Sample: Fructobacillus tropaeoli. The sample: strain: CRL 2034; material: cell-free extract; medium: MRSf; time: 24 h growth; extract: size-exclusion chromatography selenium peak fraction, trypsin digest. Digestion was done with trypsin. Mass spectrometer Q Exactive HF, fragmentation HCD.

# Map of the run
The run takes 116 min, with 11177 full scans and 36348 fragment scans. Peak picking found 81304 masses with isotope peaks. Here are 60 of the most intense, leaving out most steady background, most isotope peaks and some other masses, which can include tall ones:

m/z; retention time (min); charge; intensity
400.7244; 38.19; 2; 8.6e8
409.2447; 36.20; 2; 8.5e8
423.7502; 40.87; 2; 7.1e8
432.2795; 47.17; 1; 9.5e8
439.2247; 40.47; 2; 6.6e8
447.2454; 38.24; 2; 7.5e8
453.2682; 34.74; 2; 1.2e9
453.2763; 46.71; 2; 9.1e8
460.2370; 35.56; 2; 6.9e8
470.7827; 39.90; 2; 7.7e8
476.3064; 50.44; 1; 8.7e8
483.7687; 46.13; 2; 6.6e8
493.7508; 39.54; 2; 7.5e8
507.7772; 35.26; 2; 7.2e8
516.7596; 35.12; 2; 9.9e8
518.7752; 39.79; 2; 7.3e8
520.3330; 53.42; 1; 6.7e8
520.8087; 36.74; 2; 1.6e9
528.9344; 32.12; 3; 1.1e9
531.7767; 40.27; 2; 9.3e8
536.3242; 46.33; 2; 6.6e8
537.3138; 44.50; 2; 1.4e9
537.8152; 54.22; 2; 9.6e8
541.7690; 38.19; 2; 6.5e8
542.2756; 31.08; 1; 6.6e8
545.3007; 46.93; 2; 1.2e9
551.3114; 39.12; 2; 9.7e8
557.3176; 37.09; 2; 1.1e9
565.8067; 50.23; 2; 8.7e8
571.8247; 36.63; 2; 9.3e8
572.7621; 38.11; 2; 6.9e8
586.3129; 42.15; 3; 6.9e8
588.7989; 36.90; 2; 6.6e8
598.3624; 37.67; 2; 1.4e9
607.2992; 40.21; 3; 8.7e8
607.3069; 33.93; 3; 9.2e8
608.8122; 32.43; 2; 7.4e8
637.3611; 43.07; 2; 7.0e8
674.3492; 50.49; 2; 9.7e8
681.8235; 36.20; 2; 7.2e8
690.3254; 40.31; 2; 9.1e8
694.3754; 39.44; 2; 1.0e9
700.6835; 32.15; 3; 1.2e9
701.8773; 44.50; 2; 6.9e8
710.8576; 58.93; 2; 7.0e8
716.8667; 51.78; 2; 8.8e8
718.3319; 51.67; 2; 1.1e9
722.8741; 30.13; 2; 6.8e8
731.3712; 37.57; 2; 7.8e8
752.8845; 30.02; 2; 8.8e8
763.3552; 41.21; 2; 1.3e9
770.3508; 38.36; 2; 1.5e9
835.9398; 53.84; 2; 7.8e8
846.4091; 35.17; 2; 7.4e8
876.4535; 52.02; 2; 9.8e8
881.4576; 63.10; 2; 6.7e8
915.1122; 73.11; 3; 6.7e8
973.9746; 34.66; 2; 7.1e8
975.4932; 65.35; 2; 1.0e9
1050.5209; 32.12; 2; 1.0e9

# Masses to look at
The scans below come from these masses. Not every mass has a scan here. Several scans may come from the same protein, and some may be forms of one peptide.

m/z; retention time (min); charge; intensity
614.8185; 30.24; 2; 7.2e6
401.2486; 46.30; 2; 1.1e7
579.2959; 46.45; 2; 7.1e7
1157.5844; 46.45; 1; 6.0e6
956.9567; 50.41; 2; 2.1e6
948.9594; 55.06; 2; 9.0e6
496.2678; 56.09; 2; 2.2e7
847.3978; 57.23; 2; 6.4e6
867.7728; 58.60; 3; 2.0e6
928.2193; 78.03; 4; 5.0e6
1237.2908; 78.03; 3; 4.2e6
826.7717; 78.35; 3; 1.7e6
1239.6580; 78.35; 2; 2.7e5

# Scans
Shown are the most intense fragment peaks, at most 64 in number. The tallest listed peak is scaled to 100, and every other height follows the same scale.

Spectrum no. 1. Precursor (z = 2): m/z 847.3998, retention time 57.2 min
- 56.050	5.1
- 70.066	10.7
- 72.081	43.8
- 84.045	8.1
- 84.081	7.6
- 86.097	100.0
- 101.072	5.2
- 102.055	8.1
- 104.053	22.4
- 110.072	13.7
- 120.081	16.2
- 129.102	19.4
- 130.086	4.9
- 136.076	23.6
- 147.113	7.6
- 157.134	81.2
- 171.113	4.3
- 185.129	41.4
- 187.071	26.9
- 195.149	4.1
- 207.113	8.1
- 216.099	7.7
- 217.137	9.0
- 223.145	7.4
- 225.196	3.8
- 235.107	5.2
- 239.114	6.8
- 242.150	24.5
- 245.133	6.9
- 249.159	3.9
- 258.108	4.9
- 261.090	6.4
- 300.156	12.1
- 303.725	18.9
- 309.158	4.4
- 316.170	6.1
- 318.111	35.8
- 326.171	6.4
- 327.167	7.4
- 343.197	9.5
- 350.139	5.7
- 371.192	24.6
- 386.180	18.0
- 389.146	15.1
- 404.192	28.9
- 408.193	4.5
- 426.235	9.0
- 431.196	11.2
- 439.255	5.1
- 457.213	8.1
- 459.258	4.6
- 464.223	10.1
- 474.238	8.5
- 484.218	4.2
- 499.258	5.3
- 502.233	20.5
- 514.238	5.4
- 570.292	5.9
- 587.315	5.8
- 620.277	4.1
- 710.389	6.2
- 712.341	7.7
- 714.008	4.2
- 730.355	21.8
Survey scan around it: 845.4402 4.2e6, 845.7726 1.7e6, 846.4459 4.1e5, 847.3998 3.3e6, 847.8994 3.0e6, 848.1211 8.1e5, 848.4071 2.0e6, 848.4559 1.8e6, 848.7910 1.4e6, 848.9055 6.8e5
Rank 1: AIGEMLYADPTQHTF (75%)
From: L-asparagine transporter or related permease (AnsP) (R53137_KAKDMLNK_00273, A0ABN9YKM0), if the peptide is right
Fragment matches: P immonium 70.066, E-H2O immonium 84.045, L/I immonium 86.097, Q immonium 101.072, E immonium 102.055, M immonium 104.053, H immonium 110.072, F immonium 120.081, Y immonium 136.076, a2 157.134, int IG 171.113, b2 185.129, int GE 187.071, int YA-CO 207.113, int ML-CO 217.137, int YA 235.107, int HT 239.114, b3 242.150, int ML 245.133, int EM 261.090, int IGE 300.156, int PTQ-H2O 309.158, int GEM 318.111, int PTQ 327.167, a4 343.197, b4 371.192, y3-H2O 386.180, y3 404.192, int MLY 408.193, int IGEM 431.196, int PTQH 464.223, a5 474.238, b5-H2O 484.218, b5 502.233, y4-H2O 514.238, y6-H2O 712.341, y6 730.355

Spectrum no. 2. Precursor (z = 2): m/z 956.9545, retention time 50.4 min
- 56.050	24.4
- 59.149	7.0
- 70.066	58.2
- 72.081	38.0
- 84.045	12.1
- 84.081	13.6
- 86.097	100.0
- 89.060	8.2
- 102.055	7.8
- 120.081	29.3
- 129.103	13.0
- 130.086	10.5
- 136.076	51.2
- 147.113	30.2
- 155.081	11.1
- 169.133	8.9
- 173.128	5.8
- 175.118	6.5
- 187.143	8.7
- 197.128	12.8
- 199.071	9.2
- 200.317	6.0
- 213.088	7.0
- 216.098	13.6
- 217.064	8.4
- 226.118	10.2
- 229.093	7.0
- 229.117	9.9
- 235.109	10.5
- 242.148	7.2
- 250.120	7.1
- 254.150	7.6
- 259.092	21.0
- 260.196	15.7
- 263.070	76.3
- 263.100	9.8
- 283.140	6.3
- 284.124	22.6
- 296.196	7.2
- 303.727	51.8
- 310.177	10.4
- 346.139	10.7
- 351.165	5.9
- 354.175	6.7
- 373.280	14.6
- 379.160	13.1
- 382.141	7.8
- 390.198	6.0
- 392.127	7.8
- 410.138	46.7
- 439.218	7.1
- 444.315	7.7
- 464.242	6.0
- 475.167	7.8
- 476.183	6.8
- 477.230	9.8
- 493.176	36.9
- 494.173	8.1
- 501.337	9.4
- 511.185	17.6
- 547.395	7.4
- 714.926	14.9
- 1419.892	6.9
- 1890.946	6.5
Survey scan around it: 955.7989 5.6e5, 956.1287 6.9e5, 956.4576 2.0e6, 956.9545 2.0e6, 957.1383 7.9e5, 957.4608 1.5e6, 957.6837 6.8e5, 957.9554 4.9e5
Rank 1: M[+15.9949]DFTIDETQDQAGAIIK as its M+1 isotope (99%)
From: Cell division protein FtsZ (ftsZ, A0A3F3GWZ9)
Fragment matches: E-H2O immonium 84.045, K-NH3 immonium 84.081, L/I immonium 86.097, E immonium 102.055, F immonium 120.081, y1-H2O 129.103, y1-NH3 130.086, y1 147.113, b2-CH4SO 199.071, int GAI 242.148, y2 260.196, b2 263.070, b3-CH4SO 346.139, y3 373.280, a3 382.141, b3-H2O 392.127, b3 410.138, y4 444.315, int DFTI 477.230, b4-H2O 493.176, y5 501.337, b4 511.185

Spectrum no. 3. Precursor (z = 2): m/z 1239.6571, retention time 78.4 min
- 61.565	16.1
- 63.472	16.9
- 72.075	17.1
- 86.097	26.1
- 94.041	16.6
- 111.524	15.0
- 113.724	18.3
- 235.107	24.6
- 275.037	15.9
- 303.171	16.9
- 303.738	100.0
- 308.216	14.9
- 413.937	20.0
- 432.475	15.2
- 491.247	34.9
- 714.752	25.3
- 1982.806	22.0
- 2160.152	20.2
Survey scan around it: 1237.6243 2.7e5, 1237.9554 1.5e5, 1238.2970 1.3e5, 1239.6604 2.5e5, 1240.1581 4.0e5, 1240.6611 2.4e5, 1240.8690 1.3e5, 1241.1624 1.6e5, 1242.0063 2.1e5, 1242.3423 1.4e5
Rank 1: YAVEGLQALSESVDSLIVITNEK (60%)
From: Cell division protein FtsZ (ftsZ, A0A3F3GWZ9), if the peptide is right
Fragment matches: L/I immonium 86.097, b2 235.107, y4 491.247

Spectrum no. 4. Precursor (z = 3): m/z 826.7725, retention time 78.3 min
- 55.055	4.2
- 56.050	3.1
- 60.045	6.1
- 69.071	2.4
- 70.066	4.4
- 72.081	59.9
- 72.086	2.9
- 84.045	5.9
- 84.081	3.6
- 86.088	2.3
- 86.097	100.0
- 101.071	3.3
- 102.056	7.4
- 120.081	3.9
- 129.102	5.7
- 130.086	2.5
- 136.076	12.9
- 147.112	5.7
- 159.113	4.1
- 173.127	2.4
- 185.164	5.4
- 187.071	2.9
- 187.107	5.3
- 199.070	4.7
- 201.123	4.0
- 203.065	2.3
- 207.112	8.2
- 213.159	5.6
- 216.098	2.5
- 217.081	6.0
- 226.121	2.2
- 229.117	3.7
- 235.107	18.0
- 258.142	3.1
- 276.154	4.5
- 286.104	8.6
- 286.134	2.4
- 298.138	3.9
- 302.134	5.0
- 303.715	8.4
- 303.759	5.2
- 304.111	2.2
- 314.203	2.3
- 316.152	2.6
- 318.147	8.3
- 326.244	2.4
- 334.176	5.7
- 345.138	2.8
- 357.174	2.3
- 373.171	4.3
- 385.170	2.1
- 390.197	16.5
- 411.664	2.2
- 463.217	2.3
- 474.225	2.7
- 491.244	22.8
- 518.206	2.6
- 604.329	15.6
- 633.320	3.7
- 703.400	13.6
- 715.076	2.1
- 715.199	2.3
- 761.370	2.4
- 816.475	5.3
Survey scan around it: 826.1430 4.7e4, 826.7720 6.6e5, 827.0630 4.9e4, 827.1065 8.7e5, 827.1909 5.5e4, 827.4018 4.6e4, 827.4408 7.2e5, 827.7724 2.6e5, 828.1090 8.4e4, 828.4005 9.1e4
Rank 1: YAVEGLQALSESVDSLIVITNEK (99%)
From: Cell division protein FtsZ (ftsZ, A0A3F3GWZ9)
Fragment matches: S immonium 60.045, V immonium 72.081, E-H2O immonium 84.045, K-NH3 immonium 84.081, L/I immonium 86.097, Q immonium 101.071, E immonium 102.056, y1-H2O 129.102, y1-NH3 130.086, Y immonium 136.076, y1 147.112, int SV-CO 159.113, int LS-CO 173.127, int IV-CO 185.164, int EG 187.071, int SV 187.107, int SE-H2O 199.070, int LS 201.123, int DS 203.065, a2 207.112, int IV 213.159, int TN 216.098, int SE 217.081, int VE 229.117, b2 235.107, y2-H2O 258.142, y2 276.154, int SES-H2O 286.104, int SVD 302.134, int SES 304.111, int LIV 326.244, b3 334.176, int TNE 345.138, int AVEG 357.174, y3-NH3 373.171, y3 390.197, b4 463.217, y4 491.244, y5 604.329, b6 633.320, y6 703.400, y7 816.475

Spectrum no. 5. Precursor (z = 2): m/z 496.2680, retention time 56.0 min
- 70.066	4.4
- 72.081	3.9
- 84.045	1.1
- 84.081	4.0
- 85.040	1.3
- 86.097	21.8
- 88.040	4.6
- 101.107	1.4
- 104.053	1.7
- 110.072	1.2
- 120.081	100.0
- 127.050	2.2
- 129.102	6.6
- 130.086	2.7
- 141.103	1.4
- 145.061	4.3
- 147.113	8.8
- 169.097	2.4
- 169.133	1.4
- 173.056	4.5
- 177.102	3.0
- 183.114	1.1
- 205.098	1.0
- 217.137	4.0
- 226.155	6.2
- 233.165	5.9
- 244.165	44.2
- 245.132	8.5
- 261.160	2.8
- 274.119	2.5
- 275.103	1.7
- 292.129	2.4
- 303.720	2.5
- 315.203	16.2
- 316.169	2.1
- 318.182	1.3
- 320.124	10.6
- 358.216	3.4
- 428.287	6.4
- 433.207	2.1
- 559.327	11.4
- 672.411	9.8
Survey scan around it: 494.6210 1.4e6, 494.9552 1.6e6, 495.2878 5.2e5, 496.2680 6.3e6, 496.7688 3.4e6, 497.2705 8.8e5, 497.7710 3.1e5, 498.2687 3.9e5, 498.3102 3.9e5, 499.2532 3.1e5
Rank 1: DGFLMIAPK (99%)
From: L-asparagine transporter or related permease (AnsP) (R53137_KAKDMLNK_00273, A0ABN9YKM0)
Fragment matches: P immonium 70.066, K-NH3 immonium 84.081, L/I immonium 86.097, a1 88.040, K immonium 101.107, M immonium 104.053, F immonium 120.081, y1-H2O 129.102, y1-NH3 130.086, int AP-CO 141.103, a2 145.061, y1 147.113, int AP 169.097, b2 173.056, int GF-CO 177.102, int GF 205.098, int LM-CO 217.137, y2-H2O 226.155, int FL-CO 233.165, y2 244.165, int LM 245.132, int FL 261.160, a3 292.129, y3 315.203, int MIA 316.169, int GFL 318.182, b3 320.124, int LMI 358.216, y4 428.287, b4 433.207, y5 559.327, y6 672.411

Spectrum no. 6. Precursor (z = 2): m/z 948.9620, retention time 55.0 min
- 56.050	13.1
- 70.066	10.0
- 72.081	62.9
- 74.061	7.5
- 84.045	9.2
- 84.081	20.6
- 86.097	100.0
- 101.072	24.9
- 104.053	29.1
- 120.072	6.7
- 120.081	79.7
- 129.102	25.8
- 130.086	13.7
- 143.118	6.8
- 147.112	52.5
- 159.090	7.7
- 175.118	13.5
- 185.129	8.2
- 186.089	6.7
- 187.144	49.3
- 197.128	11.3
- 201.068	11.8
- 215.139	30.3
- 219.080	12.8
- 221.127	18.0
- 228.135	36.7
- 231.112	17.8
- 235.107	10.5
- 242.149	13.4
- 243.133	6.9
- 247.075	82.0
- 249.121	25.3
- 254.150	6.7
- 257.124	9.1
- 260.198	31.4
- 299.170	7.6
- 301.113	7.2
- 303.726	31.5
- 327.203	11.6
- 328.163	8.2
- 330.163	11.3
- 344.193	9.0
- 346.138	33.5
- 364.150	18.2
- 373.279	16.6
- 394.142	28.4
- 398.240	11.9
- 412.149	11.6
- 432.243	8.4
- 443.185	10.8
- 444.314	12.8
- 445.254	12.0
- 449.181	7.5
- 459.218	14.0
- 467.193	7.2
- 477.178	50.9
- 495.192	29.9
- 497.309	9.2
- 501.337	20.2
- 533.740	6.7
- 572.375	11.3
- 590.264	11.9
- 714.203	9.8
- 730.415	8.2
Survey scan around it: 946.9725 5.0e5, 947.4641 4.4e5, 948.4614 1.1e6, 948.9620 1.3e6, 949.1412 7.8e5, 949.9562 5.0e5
Rank 1: MDFTIDETQDQAGAIIK as its M+1 isotope (99%)
From: Cell division protein FtsZ (ftsZ, A0A3F3GWZ9)
Fragment matches: T immonium 74.061, E-H2O immonium 84.045, K-NH3 immonium 84.081, L/I immonium 86.097, Q immonium 101.072, M immonium 104.053, F immonium 120.081, y1-H2O 129.102, y1-NH3 130.086, y1 147.112, int AI 185.129, int TI-CO 187.144, int TI-H2O 197.128, int TI 215.139, a2 219.080, int FT-CO 221.127, int FT-H2O 231.112, int GAI 242.149, b2 247.075, int FT 249.121, int QAG 257.124, y2 260.198, int QAGA 328.163, int TID 330.163, int DFT-H2O 346.138, int DFT 364.150, y3 373.279, b3 394.142, int QDQA 443.185, y4 444.314, a4 467.193, b4-H2O 477.178, b4 495.192, y5 501.337, y6 572.375, b5-H2O 590.264

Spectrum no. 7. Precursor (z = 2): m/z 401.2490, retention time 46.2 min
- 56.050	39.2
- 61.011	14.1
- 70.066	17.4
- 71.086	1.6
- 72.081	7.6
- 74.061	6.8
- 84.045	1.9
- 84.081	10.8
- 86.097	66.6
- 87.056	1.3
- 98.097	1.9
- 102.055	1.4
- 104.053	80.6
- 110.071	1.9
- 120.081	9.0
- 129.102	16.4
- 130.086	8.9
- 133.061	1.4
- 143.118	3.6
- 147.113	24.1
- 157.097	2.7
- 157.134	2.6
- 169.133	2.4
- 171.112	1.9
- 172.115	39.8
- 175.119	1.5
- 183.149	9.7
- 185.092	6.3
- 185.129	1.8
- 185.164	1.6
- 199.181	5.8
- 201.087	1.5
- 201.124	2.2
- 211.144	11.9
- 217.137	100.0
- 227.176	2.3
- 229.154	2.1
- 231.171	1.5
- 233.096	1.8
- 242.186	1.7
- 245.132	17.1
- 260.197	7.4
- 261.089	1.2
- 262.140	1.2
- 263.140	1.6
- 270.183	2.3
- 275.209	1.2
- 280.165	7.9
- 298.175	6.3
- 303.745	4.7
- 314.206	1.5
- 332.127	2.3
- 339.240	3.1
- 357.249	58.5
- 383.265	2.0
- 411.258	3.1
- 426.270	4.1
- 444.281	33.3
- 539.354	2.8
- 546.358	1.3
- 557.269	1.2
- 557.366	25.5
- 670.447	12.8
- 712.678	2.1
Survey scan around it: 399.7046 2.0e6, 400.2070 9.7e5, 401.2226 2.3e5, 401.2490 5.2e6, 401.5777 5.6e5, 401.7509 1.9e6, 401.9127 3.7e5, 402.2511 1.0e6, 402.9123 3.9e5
Rank 1: MLISPLK (99%)
From: Uncharacterized protein (R53137_KAKDMLNK_00956, A0ABN9YT88)
Fragment matches: P immonium 70.066, K-NH3 immonium 84.081, L/I immonium 86.097, M immonium 104.053, y1-H2O 129.102, y1-NH3 130.086, y1 147.113, int SP-CO 157.097, int PL-CO 183.149, int SP 185.092, int LI-CO 199.181, int IS 201.124, int PL 211.144, a2 217.137, int LI 227.176, y2-H2O 242.186, b2 245.132, y2 260.197, y5-H2O++ 270.183, int ISP-H2O 280.165, int ISP 298.175, int LIS 314.206, y3-H2O 339.240, y3 357.249, int LISP 411.258, y4-H2O 426.270, y4 444.281, y5-H2O 539.354, y5 557.366, y6 670.447

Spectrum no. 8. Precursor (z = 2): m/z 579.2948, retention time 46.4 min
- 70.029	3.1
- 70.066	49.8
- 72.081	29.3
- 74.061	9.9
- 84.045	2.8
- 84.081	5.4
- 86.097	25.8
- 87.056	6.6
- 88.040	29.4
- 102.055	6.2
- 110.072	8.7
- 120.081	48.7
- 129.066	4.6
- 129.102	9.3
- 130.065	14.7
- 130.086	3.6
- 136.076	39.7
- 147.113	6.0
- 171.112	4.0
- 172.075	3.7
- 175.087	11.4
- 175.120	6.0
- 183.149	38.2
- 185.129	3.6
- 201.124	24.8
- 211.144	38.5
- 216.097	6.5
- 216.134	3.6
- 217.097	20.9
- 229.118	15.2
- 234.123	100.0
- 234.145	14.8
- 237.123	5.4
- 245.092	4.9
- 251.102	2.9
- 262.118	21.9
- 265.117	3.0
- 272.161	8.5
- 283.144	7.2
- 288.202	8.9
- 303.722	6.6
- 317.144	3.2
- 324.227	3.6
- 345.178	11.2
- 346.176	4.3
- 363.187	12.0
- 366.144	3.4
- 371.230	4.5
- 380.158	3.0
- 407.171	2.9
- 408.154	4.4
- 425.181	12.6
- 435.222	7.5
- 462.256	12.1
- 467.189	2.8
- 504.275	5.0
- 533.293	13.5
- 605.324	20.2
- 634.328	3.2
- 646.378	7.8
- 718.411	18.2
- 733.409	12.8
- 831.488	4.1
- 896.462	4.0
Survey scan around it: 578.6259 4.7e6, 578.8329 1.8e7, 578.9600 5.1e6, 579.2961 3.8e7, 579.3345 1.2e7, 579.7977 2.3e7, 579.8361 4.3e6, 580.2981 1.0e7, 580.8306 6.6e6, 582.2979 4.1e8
Rank 1: NFYSLAVESK (99%)
From: L-asparagine transporter or related permease (AnsP) (R53137_KAKDMLNK_00273, A0ABN9YKM0)
Fragment matches: V immonium 72.081, E-H2O immonium 84.045, K-NH3 immonium 84.081, L/I immonium 86.097, a1 87.056, E immonium 102.055, F immonium 120.081, y1-H2O 129.102, y1-NH3 130.086, Y immonium 136.076, y1 147.113, int AV 171.112, int LA 185.129, int SL 201.124, y2-H2O 216.134, int VE 229.118, a2 234.123, y2 234.145, b2-NH3 245.092, int YS 251.102, b2 262.118, int SLA 272.161, y3-H2O 345.178, y3 363.187, int SLAV 371.230, b3-H2O 407.171, b3-NH3 408.154, b3 425.181, int YSLA 435.222, y4 462.256, y5 533.293, y6 646.378, y7 733.409

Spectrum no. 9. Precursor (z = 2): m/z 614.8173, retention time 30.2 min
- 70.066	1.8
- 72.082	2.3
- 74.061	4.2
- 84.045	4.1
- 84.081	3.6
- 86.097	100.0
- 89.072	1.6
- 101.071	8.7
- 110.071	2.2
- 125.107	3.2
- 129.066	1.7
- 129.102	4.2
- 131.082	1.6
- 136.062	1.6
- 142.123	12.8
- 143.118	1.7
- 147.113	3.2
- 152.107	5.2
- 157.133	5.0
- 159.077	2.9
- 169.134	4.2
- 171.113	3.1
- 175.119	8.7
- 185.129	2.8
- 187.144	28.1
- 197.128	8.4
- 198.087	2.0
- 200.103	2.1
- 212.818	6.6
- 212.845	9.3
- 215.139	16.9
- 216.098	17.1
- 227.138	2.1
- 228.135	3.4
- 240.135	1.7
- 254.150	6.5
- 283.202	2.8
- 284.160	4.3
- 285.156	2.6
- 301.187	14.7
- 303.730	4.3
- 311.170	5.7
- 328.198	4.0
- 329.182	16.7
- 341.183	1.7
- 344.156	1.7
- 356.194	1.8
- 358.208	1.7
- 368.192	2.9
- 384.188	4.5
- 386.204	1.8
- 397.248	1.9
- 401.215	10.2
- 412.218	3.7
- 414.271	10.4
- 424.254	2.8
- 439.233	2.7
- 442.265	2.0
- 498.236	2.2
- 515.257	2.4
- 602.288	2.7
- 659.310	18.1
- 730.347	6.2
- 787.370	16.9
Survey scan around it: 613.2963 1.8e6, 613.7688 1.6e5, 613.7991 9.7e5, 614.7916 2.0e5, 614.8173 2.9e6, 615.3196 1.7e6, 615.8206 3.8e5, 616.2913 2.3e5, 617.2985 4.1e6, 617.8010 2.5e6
Rank 1: LTGGLGAGSNPER (99%)
From: Cell division protein FtsZ (ftsZ, A0A3F3GWZ9)
Fragment matches: P immonium 70.066, T immonium 74.061, E-H2O immonium 84.045, L/I immonium 86.097, int GA-CO 101.071, int GA 129.066, int TG-CO 131.082, int GL-CO 143.118, int TG 159.077, int GL 171.113, y1 175.119, a2 187.144, b2-H2O 197.128, int TGG-H2O 198.087, b2 215.139, int TGG 216.098, int GGL 228.135, b3-H2O 254.150, int GGLG 285.156, a4 301.187, b4-H2O 311.170, b4 329.182, y3-NH3 384.188, y3 401.215, a5 414.271, b5-H2O 424.254, b5 442.265, y4 515.257, y5 602.288, y6 659.310, y7 730.347, y8 787.370

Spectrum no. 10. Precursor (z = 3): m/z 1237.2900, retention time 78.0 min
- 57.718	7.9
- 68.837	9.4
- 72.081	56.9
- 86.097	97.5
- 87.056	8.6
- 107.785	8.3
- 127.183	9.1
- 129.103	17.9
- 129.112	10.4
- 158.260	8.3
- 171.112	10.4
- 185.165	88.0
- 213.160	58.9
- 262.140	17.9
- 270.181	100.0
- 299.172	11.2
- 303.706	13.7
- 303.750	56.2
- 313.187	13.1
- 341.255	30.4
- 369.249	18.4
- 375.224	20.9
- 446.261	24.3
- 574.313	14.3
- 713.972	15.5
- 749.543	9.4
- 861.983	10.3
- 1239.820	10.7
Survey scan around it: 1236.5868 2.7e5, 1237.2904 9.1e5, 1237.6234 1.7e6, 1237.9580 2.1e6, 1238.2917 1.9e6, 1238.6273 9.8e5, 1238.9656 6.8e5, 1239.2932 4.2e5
Rank 1: VIGVGGGGSNAVNHMIDEGIQGVDFIVANTDVQALDK (60%)
From: Cell division protein FtsZ (ftsZ, A0A3F3GWZ9), if the peptide is right
Fragment matches: V immonium 72.081, L/I immonium 86.097, N immonium 87.056, y1-H2O 129.103, int IG 171.112, a2 185.165, b2 213.160, y2 262.140, b3 270.181, int GIQ 299.172, int QAL 313.187, a4 341.255, b4 369.249, y3 375.224, y4 446.261, y5 574.313

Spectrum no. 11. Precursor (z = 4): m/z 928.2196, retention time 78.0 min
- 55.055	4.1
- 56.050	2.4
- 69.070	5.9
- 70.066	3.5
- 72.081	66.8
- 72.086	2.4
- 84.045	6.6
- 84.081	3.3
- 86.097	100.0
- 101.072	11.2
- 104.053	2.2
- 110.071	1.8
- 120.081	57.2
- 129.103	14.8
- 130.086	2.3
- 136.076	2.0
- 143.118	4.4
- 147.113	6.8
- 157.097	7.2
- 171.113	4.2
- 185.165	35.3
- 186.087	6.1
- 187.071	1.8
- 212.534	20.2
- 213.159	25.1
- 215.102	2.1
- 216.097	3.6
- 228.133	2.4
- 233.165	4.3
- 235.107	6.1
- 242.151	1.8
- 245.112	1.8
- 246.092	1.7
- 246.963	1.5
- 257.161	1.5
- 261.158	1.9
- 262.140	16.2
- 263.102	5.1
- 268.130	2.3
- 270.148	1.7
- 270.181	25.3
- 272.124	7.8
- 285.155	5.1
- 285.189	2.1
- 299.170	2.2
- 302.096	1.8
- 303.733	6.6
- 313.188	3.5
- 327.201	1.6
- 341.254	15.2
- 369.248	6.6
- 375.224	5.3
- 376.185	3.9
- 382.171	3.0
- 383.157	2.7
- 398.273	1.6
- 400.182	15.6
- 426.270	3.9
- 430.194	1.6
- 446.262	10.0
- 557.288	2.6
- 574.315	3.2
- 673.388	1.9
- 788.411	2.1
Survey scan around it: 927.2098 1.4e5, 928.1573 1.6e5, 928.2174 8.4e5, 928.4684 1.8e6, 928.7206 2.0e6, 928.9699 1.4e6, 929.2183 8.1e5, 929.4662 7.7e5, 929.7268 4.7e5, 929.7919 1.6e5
Rank 1: VIGVGGGGSNAVNHMIDEGIQGVDFIVANTDVQALDK (90%)
From: Cell division protein FtsZ (ftsZ, A0A3F3GWZ9)
Fragment matches: V immonium 72.081, E-H2O immonium 84.045, K-NH3 immonium 84.081, L/I immonium 86.097, Q immonium 101.072, M immonium 104.053, H immonium 110.071, F immonium 120.081, y1-H2O 129.103, y1-NH3 130.086, int IG-CO 143.118, y1 147.113, int GV 157.097, int IG 171.113, a2 185.165, int NA 186.087, int EG 187.071, b2 213.159, int VD 215.102, int NT 216.097, int VQ 228.133, int FI-CO 233.165, int DF-CO 235.107, int IQ 242.151, y2-NH3 245.112, int FI 261.158, y2 262.140, int DF 263.102, b3 270.181, int GVD 272.124, int NAV 285.155, int GIQ 299.170, int DEG 302.096, int QAL 313.188, int IGVG 327.201, a4 341.254, b4 369.248, y3 375.224, int DFI 376.185, a5 398.273, int QGVD 400.182, b5 426.270, int NTDV 430.194, y4 446.262, y5-NH3 557.288, y5 574.315, y6 673.388, y7 788.411

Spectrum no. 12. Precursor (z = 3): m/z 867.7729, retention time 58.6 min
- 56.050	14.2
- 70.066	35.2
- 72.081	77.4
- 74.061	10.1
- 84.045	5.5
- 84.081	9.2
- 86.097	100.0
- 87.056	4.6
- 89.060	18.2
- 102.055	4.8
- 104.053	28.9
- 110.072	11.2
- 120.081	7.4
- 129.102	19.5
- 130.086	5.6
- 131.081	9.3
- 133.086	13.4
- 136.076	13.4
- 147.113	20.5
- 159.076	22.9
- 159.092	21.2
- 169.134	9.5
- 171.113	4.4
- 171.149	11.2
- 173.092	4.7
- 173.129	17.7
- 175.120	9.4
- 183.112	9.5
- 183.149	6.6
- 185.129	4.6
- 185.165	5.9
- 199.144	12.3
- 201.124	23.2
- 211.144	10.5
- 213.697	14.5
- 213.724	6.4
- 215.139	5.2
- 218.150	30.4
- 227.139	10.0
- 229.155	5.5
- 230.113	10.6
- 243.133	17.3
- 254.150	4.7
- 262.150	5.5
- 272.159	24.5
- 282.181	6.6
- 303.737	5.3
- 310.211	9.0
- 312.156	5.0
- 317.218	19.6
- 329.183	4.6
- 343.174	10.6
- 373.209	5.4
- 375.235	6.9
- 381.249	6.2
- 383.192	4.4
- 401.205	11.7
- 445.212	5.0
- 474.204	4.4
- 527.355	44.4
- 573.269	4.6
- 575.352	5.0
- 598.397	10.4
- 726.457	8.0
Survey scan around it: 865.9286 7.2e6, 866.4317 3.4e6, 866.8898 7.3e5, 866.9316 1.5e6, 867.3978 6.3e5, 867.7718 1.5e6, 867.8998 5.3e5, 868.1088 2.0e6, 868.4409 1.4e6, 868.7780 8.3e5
Rank 1: SALEGADMVVVTAGMGGGTGNGAAPIVAK (90%)
From: Cell division protein FtsZ (ftsZ, A0A3F3GWZ9)
Fragment matches: P immonium 70.066, V immonium 72.081, y1++ 74.061, E-H2O immonium 84.045, K-NH3 immonium 84.081, L/I immonium 86.097, N immonium 87.056, E immonium 102.055, M immonium 104.053, y1-H2O 129.102, y1-NH3 130.086, a2 131.081, y1 147.113, b2 159.076, int VA 171.113, int VV-CO 171.149, int TA 173.092, int PI-CO 183.149, int AL 185.129, int VV 199.144, y2-NH3 201.124, int PI 211.144, int LE-CO 215.139, y2 218.150, int TAG 230.113, int LE 243.133, b3-H2O 254.150, b3 272.159, int API 282.181, int PIV 310.211, y3 317.218, int VTAG 329.183, a4 373.209, int APIV 381.249, b4-H2O 383.192, b4 401.205, int DMVV 445.212, y5 527.355, y6 598.397, y8 726.457

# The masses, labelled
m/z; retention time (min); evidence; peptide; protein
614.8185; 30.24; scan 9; LTGGLGAGSNPER; ftsZ
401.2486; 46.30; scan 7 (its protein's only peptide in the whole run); MLISPLK; Uncharacterized protein (A0ABN9YT88) (rests on one peptide)
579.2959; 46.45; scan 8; NFYSLAVESK; L-asparagine transporter or related permease (AnsP) (A0ABN9YKM0)
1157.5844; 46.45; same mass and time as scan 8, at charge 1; NFYSLAVESK; L-asparagine transporter or related permease (AnsP) (A0ABN9YKM0)
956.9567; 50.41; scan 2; M[+15.9949]DFTIDETQDQAGAIIK as its M+1 isotope; ftsZ
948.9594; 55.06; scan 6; MDFTIDETQDQAGAIIK as its M+1 isotope; ftsZ
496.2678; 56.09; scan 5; DGFLMIAPK; L-asparagine transporter or related permease (AnsP) (A0ABN9YKM0)
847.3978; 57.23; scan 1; AIGEMLYADPTQHTF (uncertain); L-asparagine transporter or related permease (AnsP) (A0ABN9YKM0), if the peptide is right
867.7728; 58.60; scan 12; SALEGADMVVVTAGMGGGTGNGAAPIVAK; ftsZ
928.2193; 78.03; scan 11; VIGVGGGGSNAVNHMIDEGIQGVDFIVANTDVQALDK; ftsZ
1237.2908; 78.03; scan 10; VIGVGGGGSNAVNHMIDEGIQGVDFIVANTDVQALDK (uncertain); ftsZ, if the peptide is right
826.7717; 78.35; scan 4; YAVEGLQALSESVDSLIVITNEK; ftsZ
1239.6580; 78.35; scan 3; YAVEGLQALSESVDSLIVITNEK (uncertain); ftsZ, if the peptide is right

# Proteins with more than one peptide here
- Scans 2, 4, 6, 9, 11 and 12: 5 peptides of Cell division protein FtsZ (ftsZ, A0A3F3GWZ9). These scans cover residues 1-54, 67-79, 93-121 and 148-170 of its 418 residues. Scans 3 and 10 may belong here too.
- Scans 5 and 8: 2 peptides of L-asparagine transporter or related permease (AnsP) (R53137_KAKDMLNK_00273, A0ABN9YKM0). These scans cover residues 312-321 and 398-406 of its 452 residues. Scan 1 may belong here too.